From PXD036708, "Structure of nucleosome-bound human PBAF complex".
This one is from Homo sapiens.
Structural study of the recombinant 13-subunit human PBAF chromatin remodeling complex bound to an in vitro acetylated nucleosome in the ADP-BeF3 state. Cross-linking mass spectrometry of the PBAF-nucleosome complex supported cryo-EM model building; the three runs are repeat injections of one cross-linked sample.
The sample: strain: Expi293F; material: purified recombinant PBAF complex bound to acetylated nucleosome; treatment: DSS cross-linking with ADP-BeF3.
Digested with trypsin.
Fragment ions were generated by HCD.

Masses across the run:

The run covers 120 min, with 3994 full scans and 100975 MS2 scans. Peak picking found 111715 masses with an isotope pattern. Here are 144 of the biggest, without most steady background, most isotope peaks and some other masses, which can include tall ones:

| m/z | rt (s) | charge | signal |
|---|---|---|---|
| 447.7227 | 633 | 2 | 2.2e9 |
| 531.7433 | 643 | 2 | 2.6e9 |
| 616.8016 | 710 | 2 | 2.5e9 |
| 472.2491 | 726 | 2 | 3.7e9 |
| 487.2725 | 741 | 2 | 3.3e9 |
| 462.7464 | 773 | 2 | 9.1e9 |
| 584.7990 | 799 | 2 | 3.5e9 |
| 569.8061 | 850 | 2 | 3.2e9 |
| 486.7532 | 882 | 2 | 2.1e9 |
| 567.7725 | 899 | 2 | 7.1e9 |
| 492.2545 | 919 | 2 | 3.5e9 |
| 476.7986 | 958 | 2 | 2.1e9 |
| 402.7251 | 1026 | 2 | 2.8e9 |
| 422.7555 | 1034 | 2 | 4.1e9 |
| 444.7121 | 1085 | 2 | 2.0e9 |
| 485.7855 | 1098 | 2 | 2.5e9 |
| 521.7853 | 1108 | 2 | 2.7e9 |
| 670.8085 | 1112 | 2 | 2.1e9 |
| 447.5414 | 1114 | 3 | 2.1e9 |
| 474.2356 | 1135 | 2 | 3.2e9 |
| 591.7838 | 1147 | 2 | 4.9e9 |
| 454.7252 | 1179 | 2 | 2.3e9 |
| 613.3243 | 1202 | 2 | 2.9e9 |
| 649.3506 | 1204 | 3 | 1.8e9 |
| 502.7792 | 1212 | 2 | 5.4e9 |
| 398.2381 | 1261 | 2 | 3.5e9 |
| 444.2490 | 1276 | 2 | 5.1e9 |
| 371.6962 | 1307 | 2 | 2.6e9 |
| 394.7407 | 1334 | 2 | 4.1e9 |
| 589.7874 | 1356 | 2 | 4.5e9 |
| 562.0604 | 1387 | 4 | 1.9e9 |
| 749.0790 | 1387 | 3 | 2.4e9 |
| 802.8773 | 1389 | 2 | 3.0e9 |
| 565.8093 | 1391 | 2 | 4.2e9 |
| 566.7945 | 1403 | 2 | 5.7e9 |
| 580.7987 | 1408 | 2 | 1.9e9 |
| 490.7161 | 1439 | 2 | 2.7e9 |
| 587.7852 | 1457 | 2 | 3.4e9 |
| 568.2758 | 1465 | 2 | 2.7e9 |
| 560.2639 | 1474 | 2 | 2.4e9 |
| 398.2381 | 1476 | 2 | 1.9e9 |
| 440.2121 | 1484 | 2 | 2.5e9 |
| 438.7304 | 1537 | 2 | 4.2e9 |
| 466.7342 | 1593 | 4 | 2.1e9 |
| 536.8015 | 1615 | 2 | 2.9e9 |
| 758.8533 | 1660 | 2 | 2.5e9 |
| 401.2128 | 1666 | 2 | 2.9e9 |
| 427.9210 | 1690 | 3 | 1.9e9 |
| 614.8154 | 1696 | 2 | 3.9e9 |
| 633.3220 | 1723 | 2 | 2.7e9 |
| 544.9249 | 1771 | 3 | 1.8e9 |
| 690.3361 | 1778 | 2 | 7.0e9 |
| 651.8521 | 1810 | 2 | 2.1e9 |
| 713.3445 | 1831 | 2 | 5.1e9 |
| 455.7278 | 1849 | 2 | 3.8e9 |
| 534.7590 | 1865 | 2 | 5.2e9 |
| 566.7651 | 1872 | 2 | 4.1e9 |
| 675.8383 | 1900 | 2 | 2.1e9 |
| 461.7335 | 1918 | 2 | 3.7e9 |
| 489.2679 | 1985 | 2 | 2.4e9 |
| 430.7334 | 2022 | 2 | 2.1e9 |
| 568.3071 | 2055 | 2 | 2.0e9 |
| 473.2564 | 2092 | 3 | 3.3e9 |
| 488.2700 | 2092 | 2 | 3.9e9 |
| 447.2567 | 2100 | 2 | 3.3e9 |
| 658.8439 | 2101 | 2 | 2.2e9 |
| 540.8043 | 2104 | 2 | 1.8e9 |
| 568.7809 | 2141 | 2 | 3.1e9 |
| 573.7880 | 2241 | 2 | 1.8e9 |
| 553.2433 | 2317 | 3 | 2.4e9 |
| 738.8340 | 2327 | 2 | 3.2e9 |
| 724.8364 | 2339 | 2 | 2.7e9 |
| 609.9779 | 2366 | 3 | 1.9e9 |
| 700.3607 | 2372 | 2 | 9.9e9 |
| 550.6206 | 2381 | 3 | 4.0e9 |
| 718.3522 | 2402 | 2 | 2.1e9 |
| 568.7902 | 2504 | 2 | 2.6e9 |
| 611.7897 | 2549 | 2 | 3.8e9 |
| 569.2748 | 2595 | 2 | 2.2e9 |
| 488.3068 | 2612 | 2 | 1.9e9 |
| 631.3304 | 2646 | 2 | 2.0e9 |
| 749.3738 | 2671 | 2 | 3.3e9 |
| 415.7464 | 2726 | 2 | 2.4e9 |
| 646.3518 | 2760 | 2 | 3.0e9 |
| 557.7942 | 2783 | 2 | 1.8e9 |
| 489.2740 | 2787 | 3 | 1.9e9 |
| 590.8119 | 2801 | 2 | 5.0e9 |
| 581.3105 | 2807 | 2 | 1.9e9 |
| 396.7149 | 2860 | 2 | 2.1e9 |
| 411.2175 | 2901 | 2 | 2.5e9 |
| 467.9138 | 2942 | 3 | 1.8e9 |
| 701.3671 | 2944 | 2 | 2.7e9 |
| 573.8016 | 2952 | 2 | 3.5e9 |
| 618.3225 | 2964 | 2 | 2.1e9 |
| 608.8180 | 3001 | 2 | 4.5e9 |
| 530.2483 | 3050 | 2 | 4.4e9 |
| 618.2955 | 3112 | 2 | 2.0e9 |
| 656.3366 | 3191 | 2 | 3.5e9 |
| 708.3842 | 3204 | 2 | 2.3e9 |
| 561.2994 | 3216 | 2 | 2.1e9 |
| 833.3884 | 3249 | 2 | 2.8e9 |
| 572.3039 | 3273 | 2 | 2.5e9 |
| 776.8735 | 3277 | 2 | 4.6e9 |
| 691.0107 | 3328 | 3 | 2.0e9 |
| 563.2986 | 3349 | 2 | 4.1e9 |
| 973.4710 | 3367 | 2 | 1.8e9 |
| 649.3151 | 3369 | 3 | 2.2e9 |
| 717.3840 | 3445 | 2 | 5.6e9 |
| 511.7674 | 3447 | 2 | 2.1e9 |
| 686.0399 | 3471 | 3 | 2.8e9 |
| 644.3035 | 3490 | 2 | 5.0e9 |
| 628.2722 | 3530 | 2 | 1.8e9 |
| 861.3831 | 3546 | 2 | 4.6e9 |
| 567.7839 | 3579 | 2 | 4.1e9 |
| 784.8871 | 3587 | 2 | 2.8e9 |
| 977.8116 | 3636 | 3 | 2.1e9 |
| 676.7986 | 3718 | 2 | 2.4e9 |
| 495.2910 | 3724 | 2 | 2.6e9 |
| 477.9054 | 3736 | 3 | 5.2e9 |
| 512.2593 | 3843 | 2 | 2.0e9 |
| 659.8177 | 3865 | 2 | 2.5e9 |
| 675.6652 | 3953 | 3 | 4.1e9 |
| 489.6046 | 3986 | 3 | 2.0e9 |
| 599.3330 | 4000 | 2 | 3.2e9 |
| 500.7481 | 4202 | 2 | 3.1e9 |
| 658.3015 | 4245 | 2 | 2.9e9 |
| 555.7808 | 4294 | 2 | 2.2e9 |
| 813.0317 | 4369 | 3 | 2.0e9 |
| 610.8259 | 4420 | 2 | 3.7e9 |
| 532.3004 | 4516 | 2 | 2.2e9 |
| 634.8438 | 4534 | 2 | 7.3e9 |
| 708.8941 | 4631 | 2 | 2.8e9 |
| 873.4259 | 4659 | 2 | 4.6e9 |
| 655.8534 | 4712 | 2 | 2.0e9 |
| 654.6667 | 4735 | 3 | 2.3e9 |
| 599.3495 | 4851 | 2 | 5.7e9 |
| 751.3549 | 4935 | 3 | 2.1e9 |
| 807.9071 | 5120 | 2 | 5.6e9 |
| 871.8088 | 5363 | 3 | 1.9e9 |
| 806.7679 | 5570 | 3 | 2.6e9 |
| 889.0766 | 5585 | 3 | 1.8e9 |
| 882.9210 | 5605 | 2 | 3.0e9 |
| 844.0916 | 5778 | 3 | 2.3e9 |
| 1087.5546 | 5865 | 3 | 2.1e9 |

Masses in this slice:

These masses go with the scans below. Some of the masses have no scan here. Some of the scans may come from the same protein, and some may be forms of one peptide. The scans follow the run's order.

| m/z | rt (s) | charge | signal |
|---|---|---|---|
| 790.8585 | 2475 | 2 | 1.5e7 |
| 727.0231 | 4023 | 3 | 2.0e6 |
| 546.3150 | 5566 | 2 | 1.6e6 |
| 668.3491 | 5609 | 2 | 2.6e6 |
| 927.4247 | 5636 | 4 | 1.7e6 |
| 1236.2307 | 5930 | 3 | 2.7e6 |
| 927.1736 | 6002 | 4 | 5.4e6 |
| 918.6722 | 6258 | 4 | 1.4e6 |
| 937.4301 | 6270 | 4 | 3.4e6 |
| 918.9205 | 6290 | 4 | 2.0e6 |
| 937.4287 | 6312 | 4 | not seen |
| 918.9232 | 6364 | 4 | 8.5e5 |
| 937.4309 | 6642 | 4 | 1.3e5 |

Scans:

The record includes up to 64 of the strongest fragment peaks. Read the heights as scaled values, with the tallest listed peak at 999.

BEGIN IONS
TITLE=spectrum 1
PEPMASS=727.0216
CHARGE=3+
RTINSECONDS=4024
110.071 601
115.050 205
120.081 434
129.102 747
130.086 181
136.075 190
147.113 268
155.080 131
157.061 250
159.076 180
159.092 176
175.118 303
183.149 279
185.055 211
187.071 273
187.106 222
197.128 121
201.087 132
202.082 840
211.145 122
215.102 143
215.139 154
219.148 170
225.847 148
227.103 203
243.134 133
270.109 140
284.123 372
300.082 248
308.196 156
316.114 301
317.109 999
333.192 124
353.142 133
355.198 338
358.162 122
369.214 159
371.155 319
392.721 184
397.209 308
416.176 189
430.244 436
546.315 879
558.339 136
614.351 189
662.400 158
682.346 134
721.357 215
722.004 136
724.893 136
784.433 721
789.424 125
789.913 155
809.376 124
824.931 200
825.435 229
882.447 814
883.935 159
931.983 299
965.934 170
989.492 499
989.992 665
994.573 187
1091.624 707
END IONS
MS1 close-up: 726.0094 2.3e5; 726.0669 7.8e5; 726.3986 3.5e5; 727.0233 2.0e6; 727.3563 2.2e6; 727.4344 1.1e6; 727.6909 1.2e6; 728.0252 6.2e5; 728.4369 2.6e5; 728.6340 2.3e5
Assigned peaks:
y1+ +K: 147.113
y2+ +W: 333.192
y3+ +P: 430.244
y4+ +K: 558.339
y6+ +PE: 784.433
y6++: 392.721
y8+ +PI: 994.573
y9+ +P: 1091.624
y9++: 546.315
y12++ +IED: 724.893
y14++ +AE: 824.931
y15++ +D: 882.447
y16++ +V: 931.983
y17++ +D: 989.492
b2+ +SN: 202.082
b3+ +D: 317.109
b4+ +V: 416.176
y1-H2O+: 129.102
y1-NH3+: 130.086
b2-NH3+: 185.055
b3-NH3+: 300.082
int(DA-CO): 159.076
int(PI-CO): 183.149
int(DA): 187.071
int(DV-CO): 187.106
int(AE): 201.087
int(PI): 211.145
int(DV): 215.102
int(EI-CO): 215.139
int(PE): 227.103
int(EI): 243.134
int(PPI): 308.196
int(DAE): 316.114
int(PEK): 355.198
int(IED): 358.162
W immonium: 159.092
y14++ M+1: 825.435
y17++ M+1: 989.992
Possible identities:
#1 SNDVDAEIEDPPIPEKPWK (prob. 0.99)
From: SWI/SNF complex subunit SMARCC1 (SMARCC1, Q92922)

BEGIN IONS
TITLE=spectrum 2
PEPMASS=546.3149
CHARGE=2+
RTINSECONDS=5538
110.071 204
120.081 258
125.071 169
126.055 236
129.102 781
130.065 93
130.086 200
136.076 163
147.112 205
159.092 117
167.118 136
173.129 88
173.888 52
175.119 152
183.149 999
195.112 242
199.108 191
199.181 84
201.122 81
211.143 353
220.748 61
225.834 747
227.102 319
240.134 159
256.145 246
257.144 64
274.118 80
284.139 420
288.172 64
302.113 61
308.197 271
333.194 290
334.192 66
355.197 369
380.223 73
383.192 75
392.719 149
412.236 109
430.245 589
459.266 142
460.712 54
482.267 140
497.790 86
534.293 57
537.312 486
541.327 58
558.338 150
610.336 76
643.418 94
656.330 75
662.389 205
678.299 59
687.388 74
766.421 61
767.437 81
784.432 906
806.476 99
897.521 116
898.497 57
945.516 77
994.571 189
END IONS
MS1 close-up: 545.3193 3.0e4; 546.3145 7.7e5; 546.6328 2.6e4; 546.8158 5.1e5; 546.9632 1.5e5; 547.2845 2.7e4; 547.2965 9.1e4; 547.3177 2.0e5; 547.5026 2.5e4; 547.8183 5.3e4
Compared with scan 1, this peptide measures about 1087.43 Da lighter. Shared peaks include that scan's y1+, y2+, y3+, y4+, y6+, y6++ and y8+.
Assigned peaks:
y1+ +K: 147.112
y2+ +W: 333.194
y3+ +P: 430.245
y4+ +K: 558.338
y5+ +E: 687.388
y6+ +P: 784.432
y6++: 392.719
y7+ +I: 897.521
y8+ +P: 994.571
y8++: 497.790
b2+ +PP: 195.112
b3+ +I: 308.197
b5+ +PE: 534.293
b6+ +K: 662.389
b7++ +P: 380.223
b8+ +W: 945.516
y1-H2O+: 129.102
y1-NH3+: 130.086
y3-H2O+: 412.236
y6-H2O+: 766.421
a2+: 167.118
precursor-H2O++: 537.312
int(PEK): 355.197
W immonium: 159.092
Possible identities:
#1 PPIPEKPWK (prob. 0.99)
From: SWI/SNF complex subunit SMARCC1 (SMARCC1, Q92922)

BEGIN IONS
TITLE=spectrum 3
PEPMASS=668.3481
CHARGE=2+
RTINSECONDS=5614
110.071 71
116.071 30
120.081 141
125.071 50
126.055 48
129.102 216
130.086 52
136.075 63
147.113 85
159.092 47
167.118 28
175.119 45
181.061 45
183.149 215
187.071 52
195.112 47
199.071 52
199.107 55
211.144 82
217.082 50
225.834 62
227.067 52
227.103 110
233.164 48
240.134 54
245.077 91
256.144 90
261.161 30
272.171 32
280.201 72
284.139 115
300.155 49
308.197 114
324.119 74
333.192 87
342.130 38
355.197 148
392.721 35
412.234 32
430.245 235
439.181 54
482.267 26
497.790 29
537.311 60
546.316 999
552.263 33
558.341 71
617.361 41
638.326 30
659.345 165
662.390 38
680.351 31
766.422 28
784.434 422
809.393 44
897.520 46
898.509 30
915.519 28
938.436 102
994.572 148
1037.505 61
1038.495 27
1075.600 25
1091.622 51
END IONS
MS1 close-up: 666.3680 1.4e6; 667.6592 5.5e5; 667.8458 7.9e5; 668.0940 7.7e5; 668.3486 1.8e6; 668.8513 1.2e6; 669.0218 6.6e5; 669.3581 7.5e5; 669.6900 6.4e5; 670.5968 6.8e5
Against scan 2, this peptide measures about 244.07 Da heavier. Shared peaks include that scan's y2+, y3+, y4+, y6+, y6++, y7+, y8+ and y8++. Shifted by that mass: scan 2's b2+ to 439.181 (b4+ here), b3+ to 552.263 (b5+ here).
Assigned peaks:
y1+ +K: 147.113
y2+ +W: 333.192
y3+ +P: 430.245
y4+ +K: 558.341
y6+ +PE: 784.434
y6++: 392.721
y7+ +I: 897.520
y8+ +P: 994.572
y8++: 497.790
y9+ +P: 1091.622
y9++: 546.316
b2+ +ED: 245.077
b3+ +P: 342.130
b4+ +P: 439.181
b5+ +I: 552.263
y1-H2O+: 129.102
y1-NH3+: 130.086
y3-H2O+: 412.234
y6-H2O+: 766.422
y9-H2O++: 537.311
b2-H2O+: 227.067
b3-H2O+: 324.119
a2+: 217.082
precursor-H2O++: 659.345
int(PP-CO): 167.118
int(PI-CO): 183.149
int(PP): 195.112
int(PE-CO): 199.107
int(PI): 211.144
int(PE): 227.103
int(PW-CO): 256.144
int(PW): 284.139
int(PPI): 308.197
int(PEK): 355.197
int(PEKPW): 638.326
int(PPIPEK): 662.390
W immonium: 159.092
Possible identities:
#1 EDPPIPEKPWK (prob. 0.99)
From: SWI/SNF complex subunit SMARCC1 (SMARCC1, Q92922)

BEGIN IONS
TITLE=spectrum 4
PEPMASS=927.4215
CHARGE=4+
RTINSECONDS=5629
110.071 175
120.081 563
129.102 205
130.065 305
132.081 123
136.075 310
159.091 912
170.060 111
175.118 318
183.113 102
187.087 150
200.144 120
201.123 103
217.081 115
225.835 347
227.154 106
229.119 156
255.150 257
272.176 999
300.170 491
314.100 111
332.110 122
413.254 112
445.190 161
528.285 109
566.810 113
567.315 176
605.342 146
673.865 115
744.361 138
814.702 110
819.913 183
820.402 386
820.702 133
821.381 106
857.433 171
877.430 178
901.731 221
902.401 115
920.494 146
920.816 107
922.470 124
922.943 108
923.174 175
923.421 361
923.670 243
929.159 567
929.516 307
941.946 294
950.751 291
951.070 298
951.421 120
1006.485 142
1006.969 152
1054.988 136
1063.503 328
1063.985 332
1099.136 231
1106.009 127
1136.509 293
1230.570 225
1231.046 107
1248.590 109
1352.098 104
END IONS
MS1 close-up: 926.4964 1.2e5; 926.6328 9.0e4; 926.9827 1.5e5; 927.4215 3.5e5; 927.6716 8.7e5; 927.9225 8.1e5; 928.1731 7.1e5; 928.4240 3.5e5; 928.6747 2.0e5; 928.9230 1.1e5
Assigned peaks:
y1+ +R: 175.118
y5+: 605.342
y9++: 566.810
y11++ +VD: 673.865
y13++ +YE: 819.913
y14++ +D: 877.430
y15++ +E: 941.946
y16++ +E: 1006.485
y17++ +N[Deamidated]: 1063.985
y19+++ +WM[Oxidation]: 820.702
y21++ +NE: 1352.098
y21+++: 901.731
y22+++ +F: 950.751
y27+++: 1136.509
b2+ +WI: 300.170
b3+ +L: 413.254
b4+ +D: 528.285
b6+ +TD: 744.361
b7+ +I: 857.433
y17-H2O++: 1054.988
b10-NH3+: 1230.570
a2+: 272.176
precursor-NH3++++: 923.174
int(LD-CO): 201.123
int(DT): 217.081
int(LD): 229.119
int(DTD-H2O): 314.100
int(DTD): 332.110
int(LDTD): 445.190
F immonium: 120.081
Y immonium: 136.075
W immonium: 159.091
precursor-NH3++++ M+1: 923.421
precursor-NH3++++ M+2: 923.670
Possible identities:
#1 WILDTDIFNEWM[Oxidation]N[Deamidated]EEDYEVDENRKPVSFR (prob. 0.45)
#2 WILDTDIFN[Deamidated]EWM[Oxidation]NEEDYEVDENRKPVSFR (prob. 0.30)
#3 WILDTDIFNEWM[Oxidation]NEEDYEVDENRKPVSFR selected as M+1 (prob. 0.15)
From: SWI/SNF complex subunit SMARCC1 (SMARCC1, Q92922)

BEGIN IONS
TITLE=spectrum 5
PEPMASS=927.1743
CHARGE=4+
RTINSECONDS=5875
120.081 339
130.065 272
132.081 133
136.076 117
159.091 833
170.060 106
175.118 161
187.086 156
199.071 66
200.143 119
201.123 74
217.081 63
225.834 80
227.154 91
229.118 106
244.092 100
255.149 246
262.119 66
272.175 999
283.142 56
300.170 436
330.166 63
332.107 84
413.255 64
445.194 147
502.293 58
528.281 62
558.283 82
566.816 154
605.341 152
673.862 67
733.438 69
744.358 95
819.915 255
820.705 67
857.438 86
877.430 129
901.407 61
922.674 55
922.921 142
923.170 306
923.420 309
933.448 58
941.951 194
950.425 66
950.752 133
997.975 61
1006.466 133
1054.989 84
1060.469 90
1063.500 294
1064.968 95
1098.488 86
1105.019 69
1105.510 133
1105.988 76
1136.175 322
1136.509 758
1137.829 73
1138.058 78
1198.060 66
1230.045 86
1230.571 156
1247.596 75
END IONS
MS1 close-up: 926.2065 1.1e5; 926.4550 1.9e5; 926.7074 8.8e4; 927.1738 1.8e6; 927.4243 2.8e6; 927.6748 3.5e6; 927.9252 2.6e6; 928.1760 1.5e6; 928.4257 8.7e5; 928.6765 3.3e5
Assigned peaks:
y1+ +R: 175.118
y5+: 605.341
y6+ +K: 733.438
y8++ +NR: 502.293
y9++ +E: 566.816
y11++ +VD: 673.862
y13++ +YE: 819.915
y14++ +D: 877.430
y15++ +E: 941.951
y16++ +E: 1006.466
y17++ +N: 1063.500
y19++ +WM[Oxidation]: 1230.045
y21+++ +NE: 901.407
y22+++ +F: 950.425
y26+++: 1098.488
y27+++ +L: 1136.175
b2+ +WI: 300.170
b3+ +L: 413.255
b4+ +D: 528.281
b6+ +TD: 744.358
b7+ +I: 857.438
b10+ +FNE: 1247.596
y15-NH3++: 933.448
y17-NH3++: 1054.989
b10-NH3+: 1230.571
a2+: 272.175
precursor-H2O++++: 922.674
precursor-NH3++++: 922.921
int(DT-H2O): 199.071
int(LD-CO): 201.123
int(DT): 217.081
int(LD): 229.118
int(NE): 244.092
int(FN): 262.119
int(LDT): 330.166
int(DTD): 332.107
int(LDTD): 445.194
F immonium: 120.081
Y immonium: 136.076
W immonium: 159.091
precursor-NH3++++ M+1: 923.170
precursor-NH3++++ M+2: 923.420
y22+++ M+1: 950.752
y27+++ M+1: 1136.509
Possible identities:
#1 WILDTDIFNEWM[Oxidation]NEEDYEVDENRKPVSFR (prob. 0.98)
From: SWI/SNF complex subunit SMARCC1 (SMARCC1, Q92922)

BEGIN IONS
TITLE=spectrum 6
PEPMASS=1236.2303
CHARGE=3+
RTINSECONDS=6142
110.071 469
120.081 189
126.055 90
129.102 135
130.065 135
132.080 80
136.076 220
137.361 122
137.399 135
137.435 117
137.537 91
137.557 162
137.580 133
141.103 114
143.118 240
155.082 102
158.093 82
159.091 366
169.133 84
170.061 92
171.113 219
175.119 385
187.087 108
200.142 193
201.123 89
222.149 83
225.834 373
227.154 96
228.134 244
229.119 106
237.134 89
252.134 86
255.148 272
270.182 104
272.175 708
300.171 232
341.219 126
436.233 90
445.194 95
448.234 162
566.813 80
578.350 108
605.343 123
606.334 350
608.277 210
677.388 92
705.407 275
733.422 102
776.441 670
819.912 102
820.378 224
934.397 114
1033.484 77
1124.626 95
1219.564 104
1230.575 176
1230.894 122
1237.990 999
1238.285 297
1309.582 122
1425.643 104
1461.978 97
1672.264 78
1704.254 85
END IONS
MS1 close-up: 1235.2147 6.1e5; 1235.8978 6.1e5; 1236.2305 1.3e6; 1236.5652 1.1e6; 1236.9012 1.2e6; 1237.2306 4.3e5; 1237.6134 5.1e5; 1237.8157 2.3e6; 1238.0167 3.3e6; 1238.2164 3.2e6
Assigned peaks:
y1+ +R: 175.119
y5+: 605.343
y6+ +K: 733.422
y9++ +ENR: 566.813
y13++: 819.912
b2+ +WI: 300.171
y1-NH3+: 158.093
b10-NH3+: 1230.575
a2+: 272.175
int(LDTD): 445.194
F immonium: 120.081
Y immonium: 136.076
W immonium: 159.091
Possible identities:
#1 WILDTDIFNEWM[Oxidation]NEEDYEVDENRKPVSFR selected as M+1 (prob. 0.50)
#2 anything else (prob. 0.50)
From: SWI/SNF complex subunit SMARCC1 (SMARCC1, Q92922), if the peptide is right

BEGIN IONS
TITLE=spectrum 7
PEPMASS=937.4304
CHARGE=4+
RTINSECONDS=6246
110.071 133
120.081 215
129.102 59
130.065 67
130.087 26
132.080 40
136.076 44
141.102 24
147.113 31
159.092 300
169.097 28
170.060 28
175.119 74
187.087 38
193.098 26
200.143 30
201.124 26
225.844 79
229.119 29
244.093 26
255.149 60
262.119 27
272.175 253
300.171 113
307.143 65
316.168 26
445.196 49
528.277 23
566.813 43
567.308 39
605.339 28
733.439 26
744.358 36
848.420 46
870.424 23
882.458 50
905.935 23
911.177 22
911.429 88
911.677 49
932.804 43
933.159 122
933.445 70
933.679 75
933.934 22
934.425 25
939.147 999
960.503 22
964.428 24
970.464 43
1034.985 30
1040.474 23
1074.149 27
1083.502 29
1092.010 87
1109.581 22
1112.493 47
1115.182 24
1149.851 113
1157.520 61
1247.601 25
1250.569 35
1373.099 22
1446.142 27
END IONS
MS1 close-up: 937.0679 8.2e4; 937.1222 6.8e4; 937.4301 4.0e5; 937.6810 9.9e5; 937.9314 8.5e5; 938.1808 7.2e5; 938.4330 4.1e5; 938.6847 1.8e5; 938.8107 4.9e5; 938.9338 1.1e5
Assigned peaks:
y1+ +R: 175.119
y5+: 605.339
y6+ +K: 733.439
y9++ +ENR: 566.813
y13++: 848.420
y14++ +D: 905.935
y15++ +E: 970.464
y16++ +E: 1034.985
y17++ +N: 1092.010
y18++ +M: 1157.520
y19++ +W: 1250.569
y27+++: 1149.851
b2+ +WI: 300.171
b4+ +LD: 528.277
b6+ +TD: 744.358
b10+: 1247.601
y17-NH3++: 1083.502
a2+: 272.175
precursor-NH3++++: 933.159
int(LDTD): 445.196
F immonium: 120.081
Y immonium: 136.076
W immonium: 159.092
Possible identities:
#1 WILDTDIFNEWMNEEDYE[Carbamidomethyl]VDENRKPVSFR (prob. 0.35)
#2 WILDTDIFNEWMNEEDYEVD[Carbamidomethyl]ENRKPVSFR (prob. 0.30)
#3 anything else (prob. 0.35)
The peaks do not settle the modification site.
From: SWI/SNF complex subunit SMARCC1 (SMARCC1, Q92922), if the peptide is right

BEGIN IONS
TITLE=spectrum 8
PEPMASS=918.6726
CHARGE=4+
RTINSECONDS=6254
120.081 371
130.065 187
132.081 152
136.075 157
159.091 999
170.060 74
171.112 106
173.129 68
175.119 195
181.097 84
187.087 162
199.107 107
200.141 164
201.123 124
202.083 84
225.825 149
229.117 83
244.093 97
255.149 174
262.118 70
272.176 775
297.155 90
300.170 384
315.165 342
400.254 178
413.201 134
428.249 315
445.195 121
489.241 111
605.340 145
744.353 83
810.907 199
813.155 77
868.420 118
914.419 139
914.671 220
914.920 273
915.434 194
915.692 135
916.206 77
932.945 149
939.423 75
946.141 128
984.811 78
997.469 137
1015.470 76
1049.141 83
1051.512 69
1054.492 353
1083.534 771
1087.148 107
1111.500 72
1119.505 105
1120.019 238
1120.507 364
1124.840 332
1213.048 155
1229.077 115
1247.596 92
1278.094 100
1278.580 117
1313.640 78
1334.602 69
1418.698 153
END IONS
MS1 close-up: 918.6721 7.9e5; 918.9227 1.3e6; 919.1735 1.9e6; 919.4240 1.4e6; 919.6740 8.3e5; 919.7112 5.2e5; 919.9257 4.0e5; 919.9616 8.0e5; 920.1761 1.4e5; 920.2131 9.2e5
Assigned peaks:
y1+ +R: 175.119
y5+: 605.340
y13++: 810.907
y14++ +D: 868.420
y15++ +E: 932.945
y16++ +E: 997.469
y17++ +N: 1054.492
y18++ +M: 1120.019
y19++ +W: 1213.048
y21++ +NE: 1334.602
y26+++: 1087.148
y27+++ +L: 1124.840
b2+ +WI: 300.170
b6+: 744.353
b10+: 1247.596
y18-NH3++: 1111.500
a2+: 272.176
precursor-NH3++++: 914.419
int(LD-CO): 201.123
int(LD): 229.117
int(NE): 244.093
int(FN): 262.118
int(LDTD): 445.195
F immonium: 120.081
Y immonium: 136.075
W immonium: 159.091
precursor-NH3++++ M+1: 914.671
precursor-NH3++++ M+2: 914.920
Possible identities:
#1 WILDTDIFNEWMNEEDYEVD[Dehydrated]ENRKPVSFR (prob. 0.20)
#2 WILDTDIFNEWMNEEDYE[Dehydrated]VDENRKPVSFR (prob. 0.10)
#3 WILDTDIFNEWMNEEDYEVDE[Dehydrated]NRKPVSFR (prob. 0.10)
#4 anything else (prob. 0.60)
The peaks do not settle the modification site.
From: SWI/SNF complex subunit SMARCC1 (SMARCC1, Q92922), if the peptide is right

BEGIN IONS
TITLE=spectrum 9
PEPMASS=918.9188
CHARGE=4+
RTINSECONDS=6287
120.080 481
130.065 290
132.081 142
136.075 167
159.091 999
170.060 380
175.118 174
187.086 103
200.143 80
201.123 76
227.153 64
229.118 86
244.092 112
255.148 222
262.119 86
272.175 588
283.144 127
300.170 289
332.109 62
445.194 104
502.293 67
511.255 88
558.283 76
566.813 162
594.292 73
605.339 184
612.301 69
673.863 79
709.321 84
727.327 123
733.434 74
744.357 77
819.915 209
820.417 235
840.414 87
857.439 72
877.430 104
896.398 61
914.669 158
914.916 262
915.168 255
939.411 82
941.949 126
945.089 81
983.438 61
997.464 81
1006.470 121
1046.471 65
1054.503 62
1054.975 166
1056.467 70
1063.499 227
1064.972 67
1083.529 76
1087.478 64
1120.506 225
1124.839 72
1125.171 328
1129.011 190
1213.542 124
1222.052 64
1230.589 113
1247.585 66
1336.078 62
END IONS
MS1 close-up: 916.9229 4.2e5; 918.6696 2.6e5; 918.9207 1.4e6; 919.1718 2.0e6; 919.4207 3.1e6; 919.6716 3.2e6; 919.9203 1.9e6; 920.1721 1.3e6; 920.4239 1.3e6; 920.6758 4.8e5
Assigned peaks: -
Possible identities: none found

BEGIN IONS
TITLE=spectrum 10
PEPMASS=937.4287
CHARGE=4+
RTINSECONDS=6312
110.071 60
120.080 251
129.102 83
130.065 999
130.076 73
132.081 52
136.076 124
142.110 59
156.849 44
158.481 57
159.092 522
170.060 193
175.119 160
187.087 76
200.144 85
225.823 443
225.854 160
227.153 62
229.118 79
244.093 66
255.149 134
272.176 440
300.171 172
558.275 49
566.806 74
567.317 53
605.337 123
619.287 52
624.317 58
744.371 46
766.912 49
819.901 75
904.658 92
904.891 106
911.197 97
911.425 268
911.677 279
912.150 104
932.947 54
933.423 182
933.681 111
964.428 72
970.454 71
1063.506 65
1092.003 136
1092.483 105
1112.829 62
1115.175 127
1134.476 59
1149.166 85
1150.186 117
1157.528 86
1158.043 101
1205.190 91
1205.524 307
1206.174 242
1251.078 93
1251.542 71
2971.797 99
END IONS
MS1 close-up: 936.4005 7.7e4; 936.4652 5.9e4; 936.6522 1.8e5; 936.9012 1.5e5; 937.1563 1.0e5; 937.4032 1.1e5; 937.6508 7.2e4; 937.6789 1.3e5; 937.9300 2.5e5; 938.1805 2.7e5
Assigned peaks:
y1+ +R: 175.119
y5+: 605.337
y9++: 566.806
y10++ +D: 624.317
y13++ +YEV: 819.901
y15++ +E[Carbamidomethyl]D: 970.454
y17++ +NE: 1092.003
y18++ +M: 1157.528
b2+ +WI: 300.171
b6+: 744.371
a2+: 272.176
precursor-H2O++++: 932.947
F immonium: 120.080
Y immonium: 136.076
W immonium: 159.092
Possible identities:
#1 WILDTDIFNEWMNEE[Carbamidomethyl]DYEVDENRKPVSFR (prob. 0.15)
#2 WILDTDIFNEWMNEED[Carbamidomethyl]YEVDENRKPVSFR (prob. 0.15)
#3 anything else (prob. 0.70)
The peaks do not settle the modification site.
From: SWI/SNF complex subunit SMARCC1 (SMARCC1, Q92922), if the peptide is right

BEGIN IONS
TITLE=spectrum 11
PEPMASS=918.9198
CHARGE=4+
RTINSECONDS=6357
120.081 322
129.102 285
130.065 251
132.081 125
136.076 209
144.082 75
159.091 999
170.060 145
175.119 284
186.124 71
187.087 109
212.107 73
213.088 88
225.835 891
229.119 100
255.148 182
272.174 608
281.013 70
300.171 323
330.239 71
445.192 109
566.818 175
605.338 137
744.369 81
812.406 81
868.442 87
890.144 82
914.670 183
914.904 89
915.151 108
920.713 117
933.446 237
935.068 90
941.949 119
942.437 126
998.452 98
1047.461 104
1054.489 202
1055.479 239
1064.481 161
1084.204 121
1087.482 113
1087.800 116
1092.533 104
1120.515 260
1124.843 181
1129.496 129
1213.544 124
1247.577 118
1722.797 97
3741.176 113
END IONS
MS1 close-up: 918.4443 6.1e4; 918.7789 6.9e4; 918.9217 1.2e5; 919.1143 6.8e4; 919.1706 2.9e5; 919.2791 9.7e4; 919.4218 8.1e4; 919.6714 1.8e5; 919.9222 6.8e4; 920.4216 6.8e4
Assigned peaks:
y1+ +R: 175.119
y5+: 605.338
y9++: 566.818
y15++: 941.949
y18++ +MN[Ammonia-loss]E: 1120.515
y19++ +W: 1213.544
y26+++: 1087.482
b2+ +WI: 300.171
b6+: 744.369
b10+: 1247.577
y15-NH3++: 933.446
a2+: 272.174
precursor-NH3++++: 914.670
int(LD): 229.119
int(LDTD): 445.192
F immonium: 120.081
Y immonium: 136.076
W immonium: 159.091
Possible identities:
#1 WILDTDIFNEWMN[Ammonia-loss]EEDYEVDENRKPVSFR (prob. 0.35)
#2 anything else (prob. 0.65)
From: SWI/SNF complex subunit SMARCC1 (SMARCC1, Q92922), if the peptide is right

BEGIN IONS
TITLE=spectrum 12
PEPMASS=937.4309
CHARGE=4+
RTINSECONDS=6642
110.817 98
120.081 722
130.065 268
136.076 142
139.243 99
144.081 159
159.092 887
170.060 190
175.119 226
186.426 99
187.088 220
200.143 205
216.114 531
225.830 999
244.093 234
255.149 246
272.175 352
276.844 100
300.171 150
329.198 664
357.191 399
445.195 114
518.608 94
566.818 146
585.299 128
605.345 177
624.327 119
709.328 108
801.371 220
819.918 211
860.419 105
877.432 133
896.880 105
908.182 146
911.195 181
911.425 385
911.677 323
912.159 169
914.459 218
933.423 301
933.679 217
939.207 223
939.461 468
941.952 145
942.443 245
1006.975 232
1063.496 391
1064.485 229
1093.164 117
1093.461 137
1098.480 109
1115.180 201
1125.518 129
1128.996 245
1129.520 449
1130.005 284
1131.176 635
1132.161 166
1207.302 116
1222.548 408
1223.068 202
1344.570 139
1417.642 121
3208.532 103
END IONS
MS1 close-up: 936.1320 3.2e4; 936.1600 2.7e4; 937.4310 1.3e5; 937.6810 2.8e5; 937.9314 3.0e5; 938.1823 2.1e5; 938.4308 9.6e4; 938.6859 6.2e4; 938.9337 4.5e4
Assigned peaks:
y1+ +R: 175.119
y5+: 605.345
y9++: 566.818
y10++ +D: 624.327
y13++ +YEV: 819.918
y14++ +D: 877.432
y15++ +E: 941.952
y17++ +NE: 1063.496
y17+++: 709.328
y18++ +M: 1128.996
y26+++: 1093.164
b2+ +[Carbamidomethyl]-WI: 357.191
b4+ +LD: 585.299
b6+ +TD: 801.371
b7+ +I: 914.459
y15-NH3++: 933.423
a1+: 216.114
a2+: 329.198
int(LDTD): 445.195
F immonium: 120.081
Y immonium: 136.076
W immonium: 159.092
Possible identities:
#1 [Carbamidomethyl]-WILDTDIFNEWMNEEDYEVDENRKPVSFR (prob. 0.25)
#2 WILD[Carbamidomethyl]TDIFNEWMNEEDYEVDENRKPVSFR (prob. 0.10)
#3 anything else (prob. 0.65)
The peaks do not settle the modification site.
From: SWI/SNF complex subunit SMARCC1 (SMARCC1, Q92922), if the peptide is right

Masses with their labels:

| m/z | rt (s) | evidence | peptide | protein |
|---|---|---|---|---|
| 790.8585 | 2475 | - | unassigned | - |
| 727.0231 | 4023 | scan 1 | SNDVDAEIEDPPIPEKPWK | SMARCC1 |
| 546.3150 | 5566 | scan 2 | PPIPEKPWK | SMARCC1 |
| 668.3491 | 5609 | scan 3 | EDPPIPEKPWK | SMARCC1 |
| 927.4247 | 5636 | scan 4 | WILDTDIFNEWM[Oxidation]N[Deamidated]EEDYEVDENRKPVSFR (modification uncertain) | SMARCC1 |
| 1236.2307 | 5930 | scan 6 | WILDTDIFNEWM[Oxidation]NEEDYEVDENRKPVSFR selected as M+1 (uncertain) | SMARCC1, if the peptide is right |
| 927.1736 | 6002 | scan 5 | WILDTDIFNEWM[Oxidation]NEEDYEVDENRKPVSFR | SMARCC1 |
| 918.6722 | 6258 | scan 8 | WILDTDIFNEWMNEEDYEVD[Dehydrated]ENRKPVSFR (only a guess) | SMARCC1, if the peptide is right |
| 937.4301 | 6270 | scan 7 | WILDTDIFNEWMNEEDYE[Carbamidomethyl]VDENRKPVSFR (only a guess) | SMARCC1, if the peptide is right |
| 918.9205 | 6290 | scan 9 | unassigned | - |
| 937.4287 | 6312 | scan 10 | WILDTDIFNEWMNEE[Carbamidomethyl]DYEVDENRKPVSFR (only a guess) | SMARCC1, if the peptide is right |
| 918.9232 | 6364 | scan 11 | WILDTDIFNEWMN[Ammonia-loss]EEDYEVDENRKPVSFR (only a guess) | SMARCC1, if the peptide is right |
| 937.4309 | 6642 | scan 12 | [Carbamidomethyl]-WILDTDIFNEWMNEEDYEVDENRKPVSFR (only a guess) | SMARCC1, if the peptide is right |

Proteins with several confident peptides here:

- Scans 1, 2, 3, 4 and 5: 4 peptides of SWI/SNF complex subunit SMARCC1 (SMARCC1, Q92922). These scans cover residues 246-264 and 269-297 of its 1105 residues. Scans 6, 7, 8, 10, 11 and 12 may belong here too.